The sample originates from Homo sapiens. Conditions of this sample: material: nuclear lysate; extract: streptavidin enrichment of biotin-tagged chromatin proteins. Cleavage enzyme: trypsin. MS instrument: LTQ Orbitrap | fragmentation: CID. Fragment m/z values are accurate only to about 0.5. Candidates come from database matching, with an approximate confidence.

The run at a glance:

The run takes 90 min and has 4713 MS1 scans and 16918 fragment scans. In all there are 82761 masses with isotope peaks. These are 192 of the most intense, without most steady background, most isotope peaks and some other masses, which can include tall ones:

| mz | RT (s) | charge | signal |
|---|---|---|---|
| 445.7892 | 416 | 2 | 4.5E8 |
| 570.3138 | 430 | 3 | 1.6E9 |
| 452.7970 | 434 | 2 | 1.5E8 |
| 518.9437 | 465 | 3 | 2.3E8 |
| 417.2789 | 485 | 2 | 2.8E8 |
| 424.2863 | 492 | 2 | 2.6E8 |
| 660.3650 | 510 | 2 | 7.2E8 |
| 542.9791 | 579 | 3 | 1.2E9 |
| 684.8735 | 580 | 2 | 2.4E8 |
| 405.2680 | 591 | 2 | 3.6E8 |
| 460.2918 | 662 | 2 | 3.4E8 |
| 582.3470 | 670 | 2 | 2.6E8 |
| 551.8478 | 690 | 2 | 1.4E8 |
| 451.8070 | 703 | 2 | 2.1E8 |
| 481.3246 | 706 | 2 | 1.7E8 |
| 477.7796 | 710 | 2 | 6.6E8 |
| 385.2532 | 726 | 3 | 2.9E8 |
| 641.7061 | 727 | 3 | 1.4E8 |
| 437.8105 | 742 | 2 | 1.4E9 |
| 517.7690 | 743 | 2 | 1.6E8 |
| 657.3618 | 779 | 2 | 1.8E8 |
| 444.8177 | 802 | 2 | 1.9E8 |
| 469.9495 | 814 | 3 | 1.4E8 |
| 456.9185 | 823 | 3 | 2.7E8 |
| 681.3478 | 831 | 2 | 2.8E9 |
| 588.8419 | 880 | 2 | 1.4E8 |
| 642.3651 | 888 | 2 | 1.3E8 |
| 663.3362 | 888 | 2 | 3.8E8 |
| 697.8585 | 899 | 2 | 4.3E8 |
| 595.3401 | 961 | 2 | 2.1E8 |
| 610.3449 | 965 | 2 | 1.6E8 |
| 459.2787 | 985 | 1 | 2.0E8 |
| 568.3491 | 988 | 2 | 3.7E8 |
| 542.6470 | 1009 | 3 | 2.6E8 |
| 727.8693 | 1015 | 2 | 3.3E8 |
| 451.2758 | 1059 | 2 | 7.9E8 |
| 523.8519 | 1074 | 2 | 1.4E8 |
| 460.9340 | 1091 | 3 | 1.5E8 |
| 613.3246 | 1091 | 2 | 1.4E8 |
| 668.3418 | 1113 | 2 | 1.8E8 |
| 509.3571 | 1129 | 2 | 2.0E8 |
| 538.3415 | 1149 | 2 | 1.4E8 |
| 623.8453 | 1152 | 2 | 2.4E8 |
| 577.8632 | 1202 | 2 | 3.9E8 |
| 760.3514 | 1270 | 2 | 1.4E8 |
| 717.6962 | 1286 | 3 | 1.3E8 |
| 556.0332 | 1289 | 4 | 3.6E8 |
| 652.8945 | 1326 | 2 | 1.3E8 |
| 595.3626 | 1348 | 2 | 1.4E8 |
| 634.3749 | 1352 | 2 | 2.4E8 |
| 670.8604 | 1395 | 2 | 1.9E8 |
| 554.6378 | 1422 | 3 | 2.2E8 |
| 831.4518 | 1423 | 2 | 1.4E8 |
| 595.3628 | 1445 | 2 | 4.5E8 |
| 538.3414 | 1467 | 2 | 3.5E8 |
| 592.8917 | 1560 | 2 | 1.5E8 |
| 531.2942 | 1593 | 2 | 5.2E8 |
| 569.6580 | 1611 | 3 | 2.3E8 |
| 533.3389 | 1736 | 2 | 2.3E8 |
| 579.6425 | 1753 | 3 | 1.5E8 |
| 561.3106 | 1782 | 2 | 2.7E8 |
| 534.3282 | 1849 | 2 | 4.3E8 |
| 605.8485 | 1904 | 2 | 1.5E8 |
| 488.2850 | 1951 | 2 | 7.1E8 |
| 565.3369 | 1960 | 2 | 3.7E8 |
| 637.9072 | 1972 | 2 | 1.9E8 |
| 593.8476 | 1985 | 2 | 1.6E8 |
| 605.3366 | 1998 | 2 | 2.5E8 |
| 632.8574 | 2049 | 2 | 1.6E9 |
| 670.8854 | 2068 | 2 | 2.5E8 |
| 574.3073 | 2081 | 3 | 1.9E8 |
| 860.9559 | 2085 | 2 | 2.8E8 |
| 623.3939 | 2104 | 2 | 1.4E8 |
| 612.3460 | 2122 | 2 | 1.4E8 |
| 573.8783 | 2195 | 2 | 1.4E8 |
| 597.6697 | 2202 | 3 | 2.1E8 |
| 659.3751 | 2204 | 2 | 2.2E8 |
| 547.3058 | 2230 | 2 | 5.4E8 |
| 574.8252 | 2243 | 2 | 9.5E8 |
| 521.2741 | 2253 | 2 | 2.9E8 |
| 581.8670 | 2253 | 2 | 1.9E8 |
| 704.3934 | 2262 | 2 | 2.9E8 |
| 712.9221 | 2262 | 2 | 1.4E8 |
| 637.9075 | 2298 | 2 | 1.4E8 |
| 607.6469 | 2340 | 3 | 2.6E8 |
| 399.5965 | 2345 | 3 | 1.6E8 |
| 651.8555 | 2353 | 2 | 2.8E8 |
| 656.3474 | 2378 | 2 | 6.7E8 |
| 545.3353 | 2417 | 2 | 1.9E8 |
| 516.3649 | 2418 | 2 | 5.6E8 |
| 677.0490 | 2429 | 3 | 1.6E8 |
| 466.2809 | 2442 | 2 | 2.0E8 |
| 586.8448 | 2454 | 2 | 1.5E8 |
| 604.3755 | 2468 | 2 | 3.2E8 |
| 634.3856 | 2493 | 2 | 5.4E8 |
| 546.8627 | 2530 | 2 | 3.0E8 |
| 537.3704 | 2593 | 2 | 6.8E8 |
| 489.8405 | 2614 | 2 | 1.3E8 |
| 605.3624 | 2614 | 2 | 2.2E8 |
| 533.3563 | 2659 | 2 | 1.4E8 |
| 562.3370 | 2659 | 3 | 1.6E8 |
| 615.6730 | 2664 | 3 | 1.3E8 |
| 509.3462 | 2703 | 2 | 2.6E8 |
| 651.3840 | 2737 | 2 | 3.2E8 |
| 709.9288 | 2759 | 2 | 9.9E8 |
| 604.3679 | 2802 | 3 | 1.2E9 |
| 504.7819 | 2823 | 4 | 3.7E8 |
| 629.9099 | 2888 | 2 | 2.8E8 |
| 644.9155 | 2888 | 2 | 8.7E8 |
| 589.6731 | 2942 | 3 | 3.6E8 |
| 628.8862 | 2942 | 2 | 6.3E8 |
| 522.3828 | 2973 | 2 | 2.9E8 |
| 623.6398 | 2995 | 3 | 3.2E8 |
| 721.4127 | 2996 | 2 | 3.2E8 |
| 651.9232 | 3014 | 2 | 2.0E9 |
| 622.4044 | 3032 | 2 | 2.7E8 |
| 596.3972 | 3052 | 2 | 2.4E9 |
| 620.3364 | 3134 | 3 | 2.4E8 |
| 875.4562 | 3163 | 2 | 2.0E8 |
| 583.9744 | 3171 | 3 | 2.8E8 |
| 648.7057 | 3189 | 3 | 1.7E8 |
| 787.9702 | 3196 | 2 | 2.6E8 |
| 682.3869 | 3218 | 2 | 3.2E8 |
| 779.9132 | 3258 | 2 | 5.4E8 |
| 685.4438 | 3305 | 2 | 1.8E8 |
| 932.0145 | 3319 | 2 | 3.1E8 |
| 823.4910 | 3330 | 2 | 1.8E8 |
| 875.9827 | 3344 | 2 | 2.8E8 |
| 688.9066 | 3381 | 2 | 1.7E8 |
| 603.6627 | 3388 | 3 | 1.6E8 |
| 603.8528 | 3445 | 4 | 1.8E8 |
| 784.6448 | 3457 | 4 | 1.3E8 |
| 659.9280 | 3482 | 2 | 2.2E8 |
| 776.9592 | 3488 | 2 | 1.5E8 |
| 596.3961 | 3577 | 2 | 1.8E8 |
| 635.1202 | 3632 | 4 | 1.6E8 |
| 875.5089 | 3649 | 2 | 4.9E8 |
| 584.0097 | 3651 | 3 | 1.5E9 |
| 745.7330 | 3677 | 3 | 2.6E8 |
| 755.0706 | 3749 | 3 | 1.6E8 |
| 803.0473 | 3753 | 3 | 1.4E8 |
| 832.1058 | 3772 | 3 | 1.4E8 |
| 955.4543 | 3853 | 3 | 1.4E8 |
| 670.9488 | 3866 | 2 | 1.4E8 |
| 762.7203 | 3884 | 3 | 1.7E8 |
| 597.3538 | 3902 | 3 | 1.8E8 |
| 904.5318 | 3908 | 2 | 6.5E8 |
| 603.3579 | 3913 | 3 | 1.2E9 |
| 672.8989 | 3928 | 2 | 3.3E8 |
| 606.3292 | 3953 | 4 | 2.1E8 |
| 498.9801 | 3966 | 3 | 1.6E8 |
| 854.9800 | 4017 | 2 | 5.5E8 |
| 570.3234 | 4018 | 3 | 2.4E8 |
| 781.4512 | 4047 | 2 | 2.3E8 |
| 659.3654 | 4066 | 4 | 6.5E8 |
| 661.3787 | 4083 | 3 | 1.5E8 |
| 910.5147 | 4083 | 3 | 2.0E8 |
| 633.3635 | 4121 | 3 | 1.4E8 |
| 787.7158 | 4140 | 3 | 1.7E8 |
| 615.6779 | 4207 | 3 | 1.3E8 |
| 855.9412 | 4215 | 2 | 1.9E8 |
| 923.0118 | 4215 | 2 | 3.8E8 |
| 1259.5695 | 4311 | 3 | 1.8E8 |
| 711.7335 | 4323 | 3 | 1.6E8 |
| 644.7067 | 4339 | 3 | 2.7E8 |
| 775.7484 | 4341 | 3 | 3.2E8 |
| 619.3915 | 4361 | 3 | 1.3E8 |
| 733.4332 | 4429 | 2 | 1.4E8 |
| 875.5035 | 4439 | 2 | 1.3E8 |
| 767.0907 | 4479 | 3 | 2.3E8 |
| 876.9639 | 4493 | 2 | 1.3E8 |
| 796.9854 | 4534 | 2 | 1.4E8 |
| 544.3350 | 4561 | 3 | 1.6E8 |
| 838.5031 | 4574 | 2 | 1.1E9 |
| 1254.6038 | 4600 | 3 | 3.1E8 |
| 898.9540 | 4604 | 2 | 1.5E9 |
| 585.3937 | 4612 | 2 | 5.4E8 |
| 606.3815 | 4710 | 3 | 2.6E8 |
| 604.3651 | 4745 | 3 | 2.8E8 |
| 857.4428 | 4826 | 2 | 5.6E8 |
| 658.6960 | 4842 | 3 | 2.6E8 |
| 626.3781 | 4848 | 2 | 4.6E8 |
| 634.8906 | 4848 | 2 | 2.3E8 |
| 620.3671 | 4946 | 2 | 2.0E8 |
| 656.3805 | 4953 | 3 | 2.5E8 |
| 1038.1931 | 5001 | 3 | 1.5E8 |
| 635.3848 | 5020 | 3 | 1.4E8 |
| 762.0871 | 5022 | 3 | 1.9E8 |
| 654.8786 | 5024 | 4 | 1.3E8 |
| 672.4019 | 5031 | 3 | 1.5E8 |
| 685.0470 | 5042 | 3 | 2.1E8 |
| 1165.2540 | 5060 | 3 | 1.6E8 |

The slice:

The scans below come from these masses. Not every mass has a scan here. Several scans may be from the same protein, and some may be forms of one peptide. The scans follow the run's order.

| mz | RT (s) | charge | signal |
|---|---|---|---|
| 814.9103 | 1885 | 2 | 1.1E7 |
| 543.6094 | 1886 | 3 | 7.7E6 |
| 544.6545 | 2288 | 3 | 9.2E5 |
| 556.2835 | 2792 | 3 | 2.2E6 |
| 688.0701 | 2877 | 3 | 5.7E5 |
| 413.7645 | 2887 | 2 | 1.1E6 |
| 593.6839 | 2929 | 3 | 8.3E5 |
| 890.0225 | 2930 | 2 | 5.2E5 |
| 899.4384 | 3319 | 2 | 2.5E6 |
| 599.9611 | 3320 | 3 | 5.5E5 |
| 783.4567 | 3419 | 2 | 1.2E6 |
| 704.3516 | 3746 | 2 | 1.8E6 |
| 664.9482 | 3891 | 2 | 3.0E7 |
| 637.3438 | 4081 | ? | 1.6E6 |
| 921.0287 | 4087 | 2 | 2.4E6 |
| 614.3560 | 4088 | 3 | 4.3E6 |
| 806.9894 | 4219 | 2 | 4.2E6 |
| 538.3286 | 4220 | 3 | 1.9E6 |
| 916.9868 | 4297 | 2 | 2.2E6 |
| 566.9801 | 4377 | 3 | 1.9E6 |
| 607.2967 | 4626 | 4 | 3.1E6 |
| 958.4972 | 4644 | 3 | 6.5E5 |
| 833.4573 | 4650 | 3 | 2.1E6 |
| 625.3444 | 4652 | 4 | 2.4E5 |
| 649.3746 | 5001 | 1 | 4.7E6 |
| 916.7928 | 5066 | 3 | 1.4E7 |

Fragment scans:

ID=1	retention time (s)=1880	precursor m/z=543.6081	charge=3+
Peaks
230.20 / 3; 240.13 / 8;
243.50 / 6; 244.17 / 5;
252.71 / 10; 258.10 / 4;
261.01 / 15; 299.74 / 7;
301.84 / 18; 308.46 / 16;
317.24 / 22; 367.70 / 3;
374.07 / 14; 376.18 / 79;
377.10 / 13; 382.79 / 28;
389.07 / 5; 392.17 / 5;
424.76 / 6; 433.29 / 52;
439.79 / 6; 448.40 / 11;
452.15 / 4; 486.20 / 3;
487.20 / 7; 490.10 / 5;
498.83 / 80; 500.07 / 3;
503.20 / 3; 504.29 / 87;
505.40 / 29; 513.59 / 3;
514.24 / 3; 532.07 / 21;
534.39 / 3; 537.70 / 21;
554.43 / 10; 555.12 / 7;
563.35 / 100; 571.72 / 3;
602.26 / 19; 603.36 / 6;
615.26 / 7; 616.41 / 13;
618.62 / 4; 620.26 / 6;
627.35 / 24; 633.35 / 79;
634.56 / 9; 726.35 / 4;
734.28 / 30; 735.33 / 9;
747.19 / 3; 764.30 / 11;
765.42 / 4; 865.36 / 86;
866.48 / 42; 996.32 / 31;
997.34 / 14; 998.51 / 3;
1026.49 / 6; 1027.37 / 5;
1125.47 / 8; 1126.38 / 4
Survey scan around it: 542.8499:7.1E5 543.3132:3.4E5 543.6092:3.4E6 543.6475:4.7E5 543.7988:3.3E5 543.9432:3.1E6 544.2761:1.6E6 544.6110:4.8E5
Top candidate: (tmt)-QDFNMMEQK(tmt), very high
Peak assignments: y2++ 252.71; y3++ 317.24; b4++ 367.70; y1 376.18; y1 isotope 377.10; y4++ 382.79; b5++ 433.29; y5++ 448.40; y2-H2O 486.20; y2-NH3 487.20; b6++ 498.83; y2 504.29; precursor-H2O+++ 537.70; b7-H2O++ 554.43; b7++ 563.35; b3-H2O 602.26; b3-H2O isotope 603.36; y3-H2O 615.26; b3 620.26; b8++ or y8-H2O++ 627.35; y3 633.35; b4 734.28; b4 isotope 735.33; y4 764.30; y4 isotope 765.42; b5 865.36; b5 isotope 866.48; b6 996.32; b6 isotope 997.34; b7 1125.47; b7 isotope 1126.38

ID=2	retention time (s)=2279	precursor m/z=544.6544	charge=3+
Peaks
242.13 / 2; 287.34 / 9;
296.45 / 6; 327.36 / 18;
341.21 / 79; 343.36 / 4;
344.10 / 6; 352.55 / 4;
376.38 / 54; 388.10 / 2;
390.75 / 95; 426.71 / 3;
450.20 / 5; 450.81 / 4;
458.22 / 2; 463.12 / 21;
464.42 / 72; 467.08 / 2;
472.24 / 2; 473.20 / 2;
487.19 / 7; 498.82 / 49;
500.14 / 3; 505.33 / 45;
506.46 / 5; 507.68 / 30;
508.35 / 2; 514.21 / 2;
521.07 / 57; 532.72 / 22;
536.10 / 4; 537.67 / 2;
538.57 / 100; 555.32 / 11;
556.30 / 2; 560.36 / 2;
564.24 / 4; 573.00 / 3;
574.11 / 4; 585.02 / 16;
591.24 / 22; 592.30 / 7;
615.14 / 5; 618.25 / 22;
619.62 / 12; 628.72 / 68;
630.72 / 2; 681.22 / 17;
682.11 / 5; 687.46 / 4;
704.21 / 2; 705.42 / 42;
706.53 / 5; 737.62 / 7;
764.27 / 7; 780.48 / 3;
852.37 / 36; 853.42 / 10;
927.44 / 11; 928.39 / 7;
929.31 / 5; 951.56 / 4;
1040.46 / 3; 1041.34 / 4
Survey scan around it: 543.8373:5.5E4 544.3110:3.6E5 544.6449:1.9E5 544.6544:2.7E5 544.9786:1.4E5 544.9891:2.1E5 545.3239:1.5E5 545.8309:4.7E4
Top candidate: (tmt)-SAVGHVFSLEK(tmt), very high
Peak assignments: b5++ 341.21; y1 376.38; b2 388.10; b6++ 390.75; y5++ 426.71; b7++ 464.42; b8-H2O++ 498.82; y2 505.33; y2 isotope 506.46; b8++ 507.68; precursor-H2O+++ 538.57; b9-H2O++ 555.32; y3 618.25; b10-H2O++ 619.62; b10++ 628.72; b5 681.22; b5 isotope 682.11; y4 705.42; y4 isotope 706.53; b6 780.48; y5 852.37; y5 isotope 853.42; b7 927.44; b7 isotope 928.39; y6 951.56

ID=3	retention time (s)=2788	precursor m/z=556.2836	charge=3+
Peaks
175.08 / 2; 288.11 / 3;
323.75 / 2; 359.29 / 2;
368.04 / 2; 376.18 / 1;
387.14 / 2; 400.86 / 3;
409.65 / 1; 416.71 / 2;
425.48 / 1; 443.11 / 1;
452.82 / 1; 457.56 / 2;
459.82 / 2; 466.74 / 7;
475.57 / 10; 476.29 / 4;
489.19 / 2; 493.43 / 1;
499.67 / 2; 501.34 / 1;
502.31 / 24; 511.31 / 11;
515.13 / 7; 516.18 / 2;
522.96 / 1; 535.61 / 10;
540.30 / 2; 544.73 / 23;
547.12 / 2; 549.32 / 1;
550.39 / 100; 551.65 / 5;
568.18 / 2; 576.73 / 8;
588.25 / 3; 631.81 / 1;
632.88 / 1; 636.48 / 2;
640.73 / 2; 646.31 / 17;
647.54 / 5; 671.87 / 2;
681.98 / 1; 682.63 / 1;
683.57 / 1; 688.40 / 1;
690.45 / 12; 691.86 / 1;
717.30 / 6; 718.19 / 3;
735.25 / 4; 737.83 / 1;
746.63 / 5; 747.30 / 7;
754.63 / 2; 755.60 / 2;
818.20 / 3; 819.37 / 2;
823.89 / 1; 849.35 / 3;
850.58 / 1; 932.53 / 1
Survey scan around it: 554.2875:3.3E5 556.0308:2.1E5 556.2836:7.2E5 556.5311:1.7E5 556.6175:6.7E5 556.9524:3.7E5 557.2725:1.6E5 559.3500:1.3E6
Top candidate: (tmt)-EDNFNTAMQVLR, very high
Peak assignments: y2 288.11; y5++ 323.75; y3 387.14; b6++ 475.57; b7-H2O++ 502.31; b7++ 511.31; y4 515.13; y4 isotope 516.18; y9++ 540.30; precursor-H2O+++ 550.39; b8++ 576.73; b3 588.25; b9++ 640.73; y5 646.31; b10++ 690.45; b4 735.25; b5 849.35

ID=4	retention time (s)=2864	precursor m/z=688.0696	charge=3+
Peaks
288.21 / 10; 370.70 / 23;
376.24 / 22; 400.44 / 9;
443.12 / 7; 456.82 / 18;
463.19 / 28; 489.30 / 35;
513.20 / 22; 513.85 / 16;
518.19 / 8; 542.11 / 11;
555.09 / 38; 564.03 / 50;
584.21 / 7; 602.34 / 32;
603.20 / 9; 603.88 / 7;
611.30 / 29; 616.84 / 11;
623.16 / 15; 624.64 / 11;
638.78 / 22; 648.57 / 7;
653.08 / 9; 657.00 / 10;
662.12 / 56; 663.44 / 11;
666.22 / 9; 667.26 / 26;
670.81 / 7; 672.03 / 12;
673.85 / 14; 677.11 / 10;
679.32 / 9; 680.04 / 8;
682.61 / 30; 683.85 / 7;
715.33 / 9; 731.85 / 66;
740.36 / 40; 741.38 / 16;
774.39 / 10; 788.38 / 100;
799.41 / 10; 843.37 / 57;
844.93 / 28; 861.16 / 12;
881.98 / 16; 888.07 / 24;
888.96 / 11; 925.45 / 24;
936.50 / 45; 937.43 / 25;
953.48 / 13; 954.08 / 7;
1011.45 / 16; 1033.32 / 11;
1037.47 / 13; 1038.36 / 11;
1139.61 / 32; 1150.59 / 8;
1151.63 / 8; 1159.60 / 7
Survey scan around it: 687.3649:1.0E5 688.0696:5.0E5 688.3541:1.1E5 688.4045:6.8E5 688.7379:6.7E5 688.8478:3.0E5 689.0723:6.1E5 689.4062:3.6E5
Top candidate: (tmt)-RLYHILTPVPPEELR, very high
Peak assignments: y2 288.21; b4++ 400.44; b5++ 456.82; b7-H2O++ 555.09; b7++ 564.03; b9-H2O++ 653.08; b9++ 662.12; y6 740.36; y6 isotope 741.38; b4 799.41; b13++ 888.07; y8 936.50; y8 isotope 937.43; y9 1037.47; y10 1150.59

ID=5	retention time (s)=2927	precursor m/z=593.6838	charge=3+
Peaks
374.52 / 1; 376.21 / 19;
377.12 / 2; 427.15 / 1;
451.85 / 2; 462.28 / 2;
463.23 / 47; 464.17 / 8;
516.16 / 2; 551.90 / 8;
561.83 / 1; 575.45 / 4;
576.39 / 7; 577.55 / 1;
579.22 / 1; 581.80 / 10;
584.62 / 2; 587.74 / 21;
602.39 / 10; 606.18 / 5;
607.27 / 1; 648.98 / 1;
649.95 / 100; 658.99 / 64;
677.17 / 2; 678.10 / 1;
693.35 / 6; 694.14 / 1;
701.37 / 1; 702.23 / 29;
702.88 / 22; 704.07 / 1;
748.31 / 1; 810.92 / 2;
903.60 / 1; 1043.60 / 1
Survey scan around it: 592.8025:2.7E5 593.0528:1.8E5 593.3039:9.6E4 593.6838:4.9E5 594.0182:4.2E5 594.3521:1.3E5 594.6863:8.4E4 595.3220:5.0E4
Top candidate: (tmt)-NYVSPLQATISK(tmt), very high
Peak assignments: y1 376.21; y1 isotope 377.12; y2 463.23; y2 isotope 464.17; b7++ 516.16; b8++ 551.90; y3 576.39; y3 isotope 577.55; b9++ 602.39; b3 606.18; b3 isotope 607.27; b10-H2O++ 649.95; b10++ 658.99; y4 677.17; b4 693.35; b11++ 702.23

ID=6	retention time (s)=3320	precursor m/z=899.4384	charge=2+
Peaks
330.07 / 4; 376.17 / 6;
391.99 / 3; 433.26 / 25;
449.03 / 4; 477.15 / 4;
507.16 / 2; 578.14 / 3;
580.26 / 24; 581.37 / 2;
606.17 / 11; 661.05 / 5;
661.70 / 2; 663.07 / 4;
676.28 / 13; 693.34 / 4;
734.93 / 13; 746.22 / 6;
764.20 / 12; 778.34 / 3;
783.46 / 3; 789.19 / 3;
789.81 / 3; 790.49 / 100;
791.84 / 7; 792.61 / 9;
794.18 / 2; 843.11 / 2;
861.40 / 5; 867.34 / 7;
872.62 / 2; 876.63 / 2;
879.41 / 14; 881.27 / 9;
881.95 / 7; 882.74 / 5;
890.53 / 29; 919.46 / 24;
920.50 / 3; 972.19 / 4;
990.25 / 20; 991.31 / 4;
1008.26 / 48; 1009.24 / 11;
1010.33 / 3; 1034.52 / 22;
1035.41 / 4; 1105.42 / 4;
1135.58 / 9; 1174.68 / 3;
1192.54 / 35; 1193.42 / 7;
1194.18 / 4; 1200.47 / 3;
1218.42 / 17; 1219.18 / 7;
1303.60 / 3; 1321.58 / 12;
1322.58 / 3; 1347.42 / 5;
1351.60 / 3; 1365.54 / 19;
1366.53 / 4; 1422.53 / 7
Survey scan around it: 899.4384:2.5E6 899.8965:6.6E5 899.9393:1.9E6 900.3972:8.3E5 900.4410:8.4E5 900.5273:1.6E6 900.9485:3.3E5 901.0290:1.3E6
Top candidate: DVDFEGTDEPIFGK(tmt), very high
Peak assignments: b3 330.07; y1 376.17; y2 433.26; a4 449.03; b4 477.15; a5 578.14; y3 580.26; y3 isotope 581.37; b5 606.17; b6 663.07; y4-NH3 676.28; y4 693.34; y11++ 734.93; b7-H2O 746.22; b7 764.20; y5 790.49; y12++ 792.61; b8-H2O 861.40; b8 879.41; precursor-H2O++ 890.53; y6 919.46; y6 isotope 920.50; b9-H2O 990.25; b9-H2O isotope 991.31; b9 1008.26; b9 isotope 1009.24; y7 1034.52; y7 isotope 1035.41; b10 1105.42; y8 1135.58; y9 1192.54; y9 isotope 1193.42; b11-H2O 1200.47; b11 1218.42; y10-H2O 1303.60; y10 1321.58; y10 isotope 1322.58; b12-H2O 1347.42; b12 1365.54; b12 isotope 1366.53; b13 1422.53

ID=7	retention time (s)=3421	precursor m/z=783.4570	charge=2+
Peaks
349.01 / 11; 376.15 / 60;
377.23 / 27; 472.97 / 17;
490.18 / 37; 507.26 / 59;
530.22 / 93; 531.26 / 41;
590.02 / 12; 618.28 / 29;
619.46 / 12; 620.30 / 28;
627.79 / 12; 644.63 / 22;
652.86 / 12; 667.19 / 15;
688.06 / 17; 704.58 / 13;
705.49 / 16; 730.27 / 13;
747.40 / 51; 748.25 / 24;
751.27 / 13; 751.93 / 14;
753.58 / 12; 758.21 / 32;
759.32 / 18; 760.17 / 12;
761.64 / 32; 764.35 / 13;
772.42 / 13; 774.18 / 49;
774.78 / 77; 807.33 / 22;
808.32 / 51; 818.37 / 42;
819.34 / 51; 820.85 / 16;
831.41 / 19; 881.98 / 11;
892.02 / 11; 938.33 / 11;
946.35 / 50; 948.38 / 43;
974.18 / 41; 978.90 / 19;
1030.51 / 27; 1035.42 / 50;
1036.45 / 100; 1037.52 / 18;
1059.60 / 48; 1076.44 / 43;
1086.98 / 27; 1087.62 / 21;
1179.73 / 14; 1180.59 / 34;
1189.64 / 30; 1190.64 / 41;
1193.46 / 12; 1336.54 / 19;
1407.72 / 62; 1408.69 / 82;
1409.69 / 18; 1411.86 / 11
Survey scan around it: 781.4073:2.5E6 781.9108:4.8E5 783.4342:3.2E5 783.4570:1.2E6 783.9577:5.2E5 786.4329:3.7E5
Top candidate: (tmt)-FLQEAQIMK(tmt), very high
Peak assignments: a1 349.01; y1 376.15; b2 490.18; y2 507.26; b3 618.28; b3 isotope 619.46; y3 620.30; b4-NH3 730.27; b4 747.40; precursor-H2O++ 774.78; b5 818.37; y5 819.34; b6 946.35; y6 948.38; b7 1059.60; y7 1076.44; y8 1189.64; b8 1190.64

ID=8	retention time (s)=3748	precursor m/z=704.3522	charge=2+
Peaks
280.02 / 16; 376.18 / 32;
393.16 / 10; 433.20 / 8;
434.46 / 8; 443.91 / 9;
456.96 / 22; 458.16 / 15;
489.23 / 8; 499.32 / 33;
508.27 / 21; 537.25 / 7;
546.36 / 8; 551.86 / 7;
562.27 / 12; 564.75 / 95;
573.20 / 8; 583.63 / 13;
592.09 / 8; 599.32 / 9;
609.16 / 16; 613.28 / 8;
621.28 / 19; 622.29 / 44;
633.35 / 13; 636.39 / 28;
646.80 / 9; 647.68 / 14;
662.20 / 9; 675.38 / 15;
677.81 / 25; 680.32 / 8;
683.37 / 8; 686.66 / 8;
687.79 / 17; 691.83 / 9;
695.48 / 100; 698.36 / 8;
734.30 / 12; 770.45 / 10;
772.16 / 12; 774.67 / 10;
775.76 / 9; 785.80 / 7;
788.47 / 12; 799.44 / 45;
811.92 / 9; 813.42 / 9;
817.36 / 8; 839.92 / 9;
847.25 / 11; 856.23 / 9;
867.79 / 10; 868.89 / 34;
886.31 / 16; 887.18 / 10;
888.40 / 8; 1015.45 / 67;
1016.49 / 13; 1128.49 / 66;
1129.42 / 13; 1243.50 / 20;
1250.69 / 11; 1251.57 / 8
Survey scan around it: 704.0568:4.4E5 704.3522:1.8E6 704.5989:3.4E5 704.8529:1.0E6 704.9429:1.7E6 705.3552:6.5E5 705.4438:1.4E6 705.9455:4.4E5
Top candidate: (tmt)-SGYVYSELNF, very high
Peak assignments: y2 280.02; y3-NH3 376.18; y3 393.16; b3 537.25; y5-NH3 592.09; y5 609.16; b4 636.39; precursor-H2O++ 695.48; y6 772.16; b5 799.44; b6 886.31; b6 isotope 887.18; b7 1015.45; b7 isotope 1016.49; b8 1128.49; b8 isotope 1129.42

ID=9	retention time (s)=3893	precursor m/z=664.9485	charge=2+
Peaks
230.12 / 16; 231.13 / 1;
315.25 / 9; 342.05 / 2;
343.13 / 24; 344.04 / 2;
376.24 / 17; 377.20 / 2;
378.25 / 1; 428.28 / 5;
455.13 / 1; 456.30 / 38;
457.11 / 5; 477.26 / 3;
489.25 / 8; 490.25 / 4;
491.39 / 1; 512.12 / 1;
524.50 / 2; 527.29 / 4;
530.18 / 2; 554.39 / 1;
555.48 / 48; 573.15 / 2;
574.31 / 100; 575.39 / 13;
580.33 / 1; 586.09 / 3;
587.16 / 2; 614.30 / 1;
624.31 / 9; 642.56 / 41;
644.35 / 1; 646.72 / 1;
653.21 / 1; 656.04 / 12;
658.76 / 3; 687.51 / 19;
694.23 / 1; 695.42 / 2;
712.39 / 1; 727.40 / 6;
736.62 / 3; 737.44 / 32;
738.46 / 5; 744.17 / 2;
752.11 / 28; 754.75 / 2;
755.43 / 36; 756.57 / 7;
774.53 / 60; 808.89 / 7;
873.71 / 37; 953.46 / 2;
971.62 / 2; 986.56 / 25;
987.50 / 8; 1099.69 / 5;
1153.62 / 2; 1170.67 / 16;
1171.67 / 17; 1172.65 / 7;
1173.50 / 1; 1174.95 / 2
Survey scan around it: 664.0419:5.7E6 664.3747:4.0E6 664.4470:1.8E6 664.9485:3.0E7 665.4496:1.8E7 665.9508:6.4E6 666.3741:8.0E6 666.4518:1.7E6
Top candidate: (tmt)-LLVSLPTK(tmt), very high
Peak assignments: a1 315.25; b1 343.13; y1 376.24; y1 isotope 377.20; a2 428.28; b2 456.30; b2 isotope 457.11; y2 477.26; a3 527.29; b3 555.48; y3 574.31; y3 isotope 575.39; b4-H2O 624.31; b4 642.56; precursor-H2O++ 656.04; y4 687.51; a5 727.40; b5-H2O 737.44; b5-H2O isotope 738.46; b5 755.43; y5 774.53; y6 873.71; b7 953.46; y7 986.56; y7 isotope 987.50

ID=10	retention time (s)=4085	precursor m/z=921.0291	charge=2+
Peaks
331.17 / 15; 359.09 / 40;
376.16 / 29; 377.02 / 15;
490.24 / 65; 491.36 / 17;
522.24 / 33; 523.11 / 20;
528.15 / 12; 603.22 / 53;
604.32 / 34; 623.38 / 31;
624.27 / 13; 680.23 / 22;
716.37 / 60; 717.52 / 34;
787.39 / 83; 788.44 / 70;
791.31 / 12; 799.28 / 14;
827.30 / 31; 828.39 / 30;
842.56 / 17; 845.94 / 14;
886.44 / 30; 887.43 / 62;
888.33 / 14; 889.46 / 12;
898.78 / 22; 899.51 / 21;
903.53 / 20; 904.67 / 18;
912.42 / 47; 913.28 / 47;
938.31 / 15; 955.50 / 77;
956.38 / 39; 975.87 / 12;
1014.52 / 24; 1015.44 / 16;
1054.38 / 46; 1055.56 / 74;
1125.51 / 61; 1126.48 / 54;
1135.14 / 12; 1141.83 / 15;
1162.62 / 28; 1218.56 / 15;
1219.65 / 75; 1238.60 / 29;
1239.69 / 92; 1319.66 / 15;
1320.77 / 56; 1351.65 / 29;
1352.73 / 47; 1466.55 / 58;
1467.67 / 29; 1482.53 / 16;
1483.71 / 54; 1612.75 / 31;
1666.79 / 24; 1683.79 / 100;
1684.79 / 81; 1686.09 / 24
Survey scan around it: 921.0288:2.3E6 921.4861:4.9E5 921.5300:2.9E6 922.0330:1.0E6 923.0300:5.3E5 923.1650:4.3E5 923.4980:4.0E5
Top candidate: (tmt)-EYTGFQVALLNK(tmt), very high
Peak assignments: a1 331.17; b1 359.09; y1 376.16; y2 490.24; y2 isotope 491.36; b2 522.24; y3 603.22; b4 680.23; y4 716.37; y4 isotope 717.52; y5 787.39; a5 799.28; b5 827.30; y6 886.44; b6-NH3 938.31; b6 955.50; b6 isotope 956.38; y7 1014.52; y7 isotope 1015.44; b7 1054.38; b8 1125.51; b8 isotope 1126.48; y9 1218.56; b9 1238.60; y10 1319.66; b10 1351.65

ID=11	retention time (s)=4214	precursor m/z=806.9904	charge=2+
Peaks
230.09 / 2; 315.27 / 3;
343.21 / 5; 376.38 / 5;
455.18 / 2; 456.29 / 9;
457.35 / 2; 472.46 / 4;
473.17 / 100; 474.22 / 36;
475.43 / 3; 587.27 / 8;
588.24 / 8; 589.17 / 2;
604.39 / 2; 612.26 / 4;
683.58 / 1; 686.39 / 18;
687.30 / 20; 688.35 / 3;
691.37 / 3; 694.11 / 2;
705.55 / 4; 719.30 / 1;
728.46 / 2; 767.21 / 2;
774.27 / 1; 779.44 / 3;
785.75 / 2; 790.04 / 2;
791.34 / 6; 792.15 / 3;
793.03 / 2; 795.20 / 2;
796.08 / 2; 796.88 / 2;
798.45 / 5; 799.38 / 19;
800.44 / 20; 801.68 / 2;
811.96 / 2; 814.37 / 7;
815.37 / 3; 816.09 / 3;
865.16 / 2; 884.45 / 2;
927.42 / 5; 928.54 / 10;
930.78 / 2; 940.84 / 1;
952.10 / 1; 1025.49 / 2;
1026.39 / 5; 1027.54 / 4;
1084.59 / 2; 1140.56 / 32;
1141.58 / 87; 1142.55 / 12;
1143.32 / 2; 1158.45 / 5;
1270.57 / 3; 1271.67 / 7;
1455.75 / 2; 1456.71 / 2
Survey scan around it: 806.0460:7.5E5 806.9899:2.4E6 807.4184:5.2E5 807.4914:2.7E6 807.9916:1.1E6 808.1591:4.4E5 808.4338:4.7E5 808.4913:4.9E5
Top candidate: (tmt)-IIMVLPEDPK(tmt), very high
Peak assignments: a1 315.27; b1 343.21; y1 376.38; y2-H2O 455.18; b2 456.29; b2 isotope 457.35; y2 473.17; y2 isotope 474.22; b3 587.27; y3 588.24; y3 isotope 589.17; b4 686.39; b5 799.38; y5 814.37; y5 isotope 815.37; y6 927.42; b7 1025.49; y7 1026.39; y7 isotope 1027.54; b8 1140.56; y9 1270.57

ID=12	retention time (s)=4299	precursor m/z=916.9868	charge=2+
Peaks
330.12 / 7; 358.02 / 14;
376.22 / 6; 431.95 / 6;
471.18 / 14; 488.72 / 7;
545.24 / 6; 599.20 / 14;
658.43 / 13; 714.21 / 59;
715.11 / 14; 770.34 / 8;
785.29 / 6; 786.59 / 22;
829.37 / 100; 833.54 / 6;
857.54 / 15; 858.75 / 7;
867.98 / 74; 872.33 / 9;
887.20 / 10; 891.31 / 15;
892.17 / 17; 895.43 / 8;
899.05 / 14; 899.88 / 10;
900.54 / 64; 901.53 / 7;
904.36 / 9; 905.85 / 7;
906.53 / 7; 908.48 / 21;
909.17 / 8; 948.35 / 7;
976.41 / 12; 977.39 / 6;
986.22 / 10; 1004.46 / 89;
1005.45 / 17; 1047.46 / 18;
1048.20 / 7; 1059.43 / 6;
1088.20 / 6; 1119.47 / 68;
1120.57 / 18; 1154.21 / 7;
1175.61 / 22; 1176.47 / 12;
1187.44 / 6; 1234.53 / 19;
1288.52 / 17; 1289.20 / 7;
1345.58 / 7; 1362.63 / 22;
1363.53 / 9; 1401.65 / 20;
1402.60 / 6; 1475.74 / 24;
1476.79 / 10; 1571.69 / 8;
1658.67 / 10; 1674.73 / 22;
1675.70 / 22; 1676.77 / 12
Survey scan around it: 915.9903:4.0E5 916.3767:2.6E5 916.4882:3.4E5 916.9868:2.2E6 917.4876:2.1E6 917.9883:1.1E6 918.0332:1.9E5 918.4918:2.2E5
Top candidate: (tmt)-QLQDDFAQLLQER, very high
Peak assignments: a1 330.12; b1 358.02; y3 431.95; b2 471.18; y4 545.24; b3 599.20; y5 658.43; b4 714.21; b4 isotope 715.11; y6 786.59; b5 829.37; y7 857.54; a6 948.35; b6 976.41; b6 isotope 977.39; y8 1004.46; y8 isotope 1005.45; b7 1047.46; y9 1119.47; y9 isotope 1120.57; b8 1175.61; b8 isotope 1176.47; y10 1234.53; b9 1288.52; y11-NH3 1345.58; y11 1362.63; y11 isotope 1363.53; b10 1401.65; b10 isotope 1402.60; y12 1475.74; y12 isotope 1476.79; b12 1658.67

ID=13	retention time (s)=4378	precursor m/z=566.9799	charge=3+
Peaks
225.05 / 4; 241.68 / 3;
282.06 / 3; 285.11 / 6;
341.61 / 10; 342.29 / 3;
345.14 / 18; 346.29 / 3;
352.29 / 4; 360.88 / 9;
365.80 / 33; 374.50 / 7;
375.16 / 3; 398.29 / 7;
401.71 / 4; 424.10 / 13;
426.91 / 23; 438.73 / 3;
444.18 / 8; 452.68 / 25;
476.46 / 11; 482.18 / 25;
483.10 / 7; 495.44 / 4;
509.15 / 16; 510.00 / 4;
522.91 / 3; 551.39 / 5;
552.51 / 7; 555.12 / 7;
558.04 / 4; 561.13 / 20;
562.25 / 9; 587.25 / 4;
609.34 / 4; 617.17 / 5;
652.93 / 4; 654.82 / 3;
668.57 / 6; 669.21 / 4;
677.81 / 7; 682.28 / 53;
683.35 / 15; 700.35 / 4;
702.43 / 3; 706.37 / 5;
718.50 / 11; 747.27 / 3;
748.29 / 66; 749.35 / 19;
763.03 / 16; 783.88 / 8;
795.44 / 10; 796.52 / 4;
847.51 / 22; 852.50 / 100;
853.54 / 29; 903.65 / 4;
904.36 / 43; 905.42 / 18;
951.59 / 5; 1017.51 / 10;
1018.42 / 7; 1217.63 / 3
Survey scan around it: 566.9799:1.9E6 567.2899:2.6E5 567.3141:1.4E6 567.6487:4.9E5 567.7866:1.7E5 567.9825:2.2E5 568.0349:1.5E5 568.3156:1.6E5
Top candidate: (tmt)-MSNWVGILSHGLR, very high
Peak assignments: y4++ 241.68; y6++ 341.61; y3 345.14; y7++ 398.29; b5++ 424.10; y8++ 426.91; b6-H2O++ or b6-NH3++ 444.18; b6++ 452.68; y9++ 476.46; y4 482.18; y4 isotope 483.10; b7++ 509.15; precursor-H2O+++ 561.13; b9++ 609.34; b10++ 677.81; y6 682.28; y6 isotope 683.35; b11++ 706.37; b4 748.29; b4 isotope 749.35; b12++ 763.03; y7 795.44; y7 isotope 796.52; b5 847.51; y8 852.50; y8 isotope 853.54; b6 904.36; b6 isotope 905.42; y9 951.59; b7 1017.51; b7 isotope 1018.42; b9 1217.63

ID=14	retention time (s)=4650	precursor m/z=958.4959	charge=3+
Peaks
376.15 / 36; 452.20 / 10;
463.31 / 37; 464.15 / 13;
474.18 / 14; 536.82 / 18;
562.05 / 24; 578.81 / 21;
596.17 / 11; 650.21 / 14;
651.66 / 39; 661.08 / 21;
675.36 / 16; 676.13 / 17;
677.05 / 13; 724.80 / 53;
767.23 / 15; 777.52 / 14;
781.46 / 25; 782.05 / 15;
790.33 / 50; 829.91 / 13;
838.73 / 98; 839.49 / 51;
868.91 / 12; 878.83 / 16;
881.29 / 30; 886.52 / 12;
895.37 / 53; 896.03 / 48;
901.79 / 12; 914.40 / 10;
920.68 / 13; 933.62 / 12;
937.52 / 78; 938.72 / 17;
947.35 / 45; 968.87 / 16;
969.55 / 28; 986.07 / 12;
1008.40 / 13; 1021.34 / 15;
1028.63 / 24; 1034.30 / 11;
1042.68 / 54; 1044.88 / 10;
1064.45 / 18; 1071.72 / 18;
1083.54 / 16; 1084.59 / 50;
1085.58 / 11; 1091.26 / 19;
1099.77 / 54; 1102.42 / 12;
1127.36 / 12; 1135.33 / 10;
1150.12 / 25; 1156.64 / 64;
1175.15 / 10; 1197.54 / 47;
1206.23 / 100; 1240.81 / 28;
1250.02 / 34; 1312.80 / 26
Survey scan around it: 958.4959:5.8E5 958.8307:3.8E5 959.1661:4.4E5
Top candidate: (tmt)-AYGETSPHTFQLDLFFNNVSK(tmt), very high
Peak assignments: y1 376.15; y2 463.31; b8++ 536.82; b4 650.21; b10++ 661.08; b11++ 724.80; y11++ 777.52; b12++ 781.46; y5 790.33; b13-H2O++ 829.91; b13++ 838.73; b14-H2O++ 886.52; b14++ 895.37; y13++ 901.79; y6 937.52; b15++ 968.87; b16++ 1042.68; y7 1084.59; y7 isotope 1085.58; b17++ 1099.77; b18++ 1156.64; y8 1197.54; b20-H2O++ 1240.81; b20++ 1250.02; y9 1312.80

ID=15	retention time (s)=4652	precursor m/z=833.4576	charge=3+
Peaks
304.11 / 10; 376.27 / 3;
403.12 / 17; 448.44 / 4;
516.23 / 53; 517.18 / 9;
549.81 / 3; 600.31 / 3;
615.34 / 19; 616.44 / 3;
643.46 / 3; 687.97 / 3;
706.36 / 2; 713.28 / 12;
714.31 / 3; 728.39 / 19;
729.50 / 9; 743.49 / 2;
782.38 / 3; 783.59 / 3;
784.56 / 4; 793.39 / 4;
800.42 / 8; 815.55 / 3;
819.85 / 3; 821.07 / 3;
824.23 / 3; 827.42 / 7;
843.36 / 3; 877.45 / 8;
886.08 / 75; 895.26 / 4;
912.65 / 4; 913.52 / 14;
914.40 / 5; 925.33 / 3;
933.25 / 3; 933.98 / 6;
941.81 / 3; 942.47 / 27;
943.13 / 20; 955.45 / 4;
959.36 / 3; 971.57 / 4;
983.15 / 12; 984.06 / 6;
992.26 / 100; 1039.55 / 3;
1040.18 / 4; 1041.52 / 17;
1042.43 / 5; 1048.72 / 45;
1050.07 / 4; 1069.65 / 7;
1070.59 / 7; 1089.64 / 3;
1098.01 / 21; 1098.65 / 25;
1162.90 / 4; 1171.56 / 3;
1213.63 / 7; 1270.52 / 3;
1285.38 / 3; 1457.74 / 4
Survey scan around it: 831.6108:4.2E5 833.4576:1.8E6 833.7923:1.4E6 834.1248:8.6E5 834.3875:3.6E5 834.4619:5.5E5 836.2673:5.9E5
Top candidate: (tmt)-LQELSIQGDSENQVLVLVER, very high
Peak assignments: y2 304.11; y3 403.12; y4 516.23; y4 isotope 517.18; b3 600.31; y5 615.34; y5 isotope 616.44; y11++ 643.46; b11-H2O++ 706.36; b4 713.28; b4 isotope 714.31; y6 728.39; b5-H2O 782.38; y14++ 793.39; b5 800.42; b14++ 886.08; b6 913.52; b6 isotope 914.40; b15++ 942.47; y8 955.45; b16-H2O++ 983.15; b16++ 992.26; b17-H2O++ 1039.55; b7 1041.52; b7 isotope 1042.43; b17++ 1048.72; b18++ 1098.01; b8 1098.65; b9 1213.63; y13 1457.74

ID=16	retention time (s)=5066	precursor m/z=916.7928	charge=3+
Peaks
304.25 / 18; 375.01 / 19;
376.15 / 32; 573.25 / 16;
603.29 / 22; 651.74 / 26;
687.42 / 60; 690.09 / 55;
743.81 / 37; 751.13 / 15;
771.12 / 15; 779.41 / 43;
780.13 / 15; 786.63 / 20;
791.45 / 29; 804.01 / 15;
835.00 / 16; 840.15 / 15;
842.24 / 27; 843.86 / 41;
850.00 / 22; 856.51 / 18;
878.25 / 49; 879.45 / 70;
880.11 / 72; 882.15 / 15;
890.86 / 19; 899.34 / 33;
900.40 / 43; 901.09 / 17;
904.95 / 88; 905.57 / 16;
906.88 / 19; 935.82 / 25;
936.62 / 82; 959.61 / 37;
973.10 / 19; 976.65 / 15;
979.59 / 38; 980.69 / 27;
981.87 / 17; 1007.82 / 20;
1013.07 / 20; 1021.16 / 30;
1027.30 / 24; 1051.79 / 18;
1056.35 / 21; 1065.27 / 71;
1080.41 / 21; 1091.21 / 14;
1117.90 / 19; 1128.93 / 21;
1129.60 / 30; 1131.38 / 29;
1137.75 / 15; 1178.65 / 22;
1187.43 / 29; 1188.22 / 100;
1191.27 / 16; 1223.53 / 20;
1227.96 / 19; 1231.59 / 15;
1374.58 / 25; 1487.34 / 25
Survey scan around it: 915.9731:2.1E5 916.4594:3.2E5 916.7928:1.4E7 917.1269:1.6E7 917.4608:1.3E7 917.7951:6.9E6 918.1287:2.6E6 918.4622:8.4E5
Top candidate: (tmt)-EQWLEAMQGAIAEALSTSEVAER, very high
Peak assignments: y2 304.25; y3 375.01; y5 603.29; b10++ 687.42; y6 690.09; b11++ 743.81; b12++ 779.41; y7 791.45; b13-H2O++ 835.00; b13++ 843.86; y8 878.25; b14++ 879.45; y17++ 882.15; b15++ 935.82; b16++ 979.59; b17-H2O++ 1021.16; b19-H2O++ 1128.93; y21++ 1131.38; b20-H2O++ 1178.65; b20++ 1187.43; y11 1191.27; b21++ 1223.53

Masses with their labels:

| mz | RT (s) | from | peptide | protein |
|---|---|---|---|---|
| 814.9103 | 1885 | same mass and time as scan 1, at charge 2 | (tmt)-QDFNMMEQK(tmt) | ADD1 |
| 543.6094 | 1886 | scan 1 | (tmt)-QDFNMMEQK(tmt) | ADD1 |
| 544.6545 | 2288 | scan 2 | (tmt)-SAVGHVFSLEK(tmt) | VIRMA |
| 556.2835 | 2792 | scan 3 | (tmt)-EDNFNTAMQVLR | MTREX |
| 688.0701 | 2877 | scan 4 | (tmt)-RLYHILTPVPPEELR | NOL9 |
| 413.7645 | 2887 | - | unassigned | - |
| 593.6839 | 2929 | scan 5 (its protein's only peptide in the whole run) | (tmt)-NYVSPLQATISK(tmt) | UBN2 (rests on one peptide) |
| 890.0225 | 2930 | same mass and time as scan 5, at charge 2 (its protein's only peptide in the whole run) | (tmt)-NYVSPLQATISK(tmt) | UBN2 (rests on one peptide) |
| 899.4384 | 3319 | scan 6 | DVDFEGTDEPIFGK(tmt) | MTREX |
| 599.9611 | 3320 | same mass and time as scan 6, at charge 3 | DVDFEGTDEPIFGK(tmt) | MTREX |
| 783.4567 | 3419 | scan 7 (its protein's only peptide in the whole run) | (tmt)-FLQEAQIMK(tmt) | YES1 (rests on one peptide) |
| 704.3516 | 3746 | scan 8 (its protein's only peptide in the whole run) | (tmt)-SGYVYSELNF | MILR1 (rests on one peptide) |
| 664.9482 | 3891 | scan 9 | (tmt)-LLVSLPTK(tmt) | ARAP1 |
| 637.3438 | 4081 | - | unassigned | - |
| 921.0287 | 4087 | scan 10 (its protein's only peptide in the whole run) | (tmt)-EYTGFQVALLNK(tmt) | INTS6 (rests on one peptide) |
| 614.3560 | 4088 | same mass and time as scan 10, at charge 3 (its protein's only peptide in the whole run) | (tmt)-EYTGFQVALLNK(tmt) | INTS6 (rests on one peptide) |
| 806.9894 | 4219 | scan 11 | (tmt)-IIMVLPEDPK(tmt) | ESCO1 |
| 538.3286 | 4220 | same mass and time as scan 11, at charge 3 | (tmt)-IIMVLPEDPK(tmt) | ESCO1 |
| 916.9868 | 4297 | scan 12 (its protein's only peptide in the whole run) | (tmt)-QLQDDFAQLLQER | LZTS2 (rests on one peptide) |
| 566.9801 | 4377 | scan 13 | (tmt)-MSNWVGILSHGLR | PARP2 |
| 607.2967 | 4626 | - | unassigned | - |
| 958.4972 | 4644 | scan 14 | (tmt)-AYGETSPHTFQLDLFFNNVSK(tmt) | VIRMA |
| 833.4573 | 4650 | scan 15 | (tmt)-LQELSIQGDSENQVLVLVER | ARAP1 |
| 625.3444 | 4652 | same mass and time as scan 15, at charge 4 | (tmt)-LQELSIQGDSENQVLVLVER | ARAP1 |
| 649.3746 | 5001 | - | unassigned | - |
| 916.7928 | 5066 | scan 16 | (tmt)-EQWLEAMQGAIAEALSTSEVAER | ARAP1 |

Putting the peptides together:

- Scans 2 and 14: 2 peptides of Protein virilizer homolog (VIRMA, Q69YN4). These scans cover residues 58-78 and 810-820 of its 1812 residues.
- Scans 3 and 6: 2 peptides of Exosome RNA helicase MTR4 (MTREX, P42285). These scans cover residues 65-78 and 340-351 of its 1042 residues.
- Scans 9, 15 and 16: 3 peptides of Arf-GAP with Rho-GAP domain, ANK repeat and PH domain-containing protein 1 (ARAP1, Q96P48). These scans cover residues 167-174, 518-540 and 909-928 of its 1450 residues.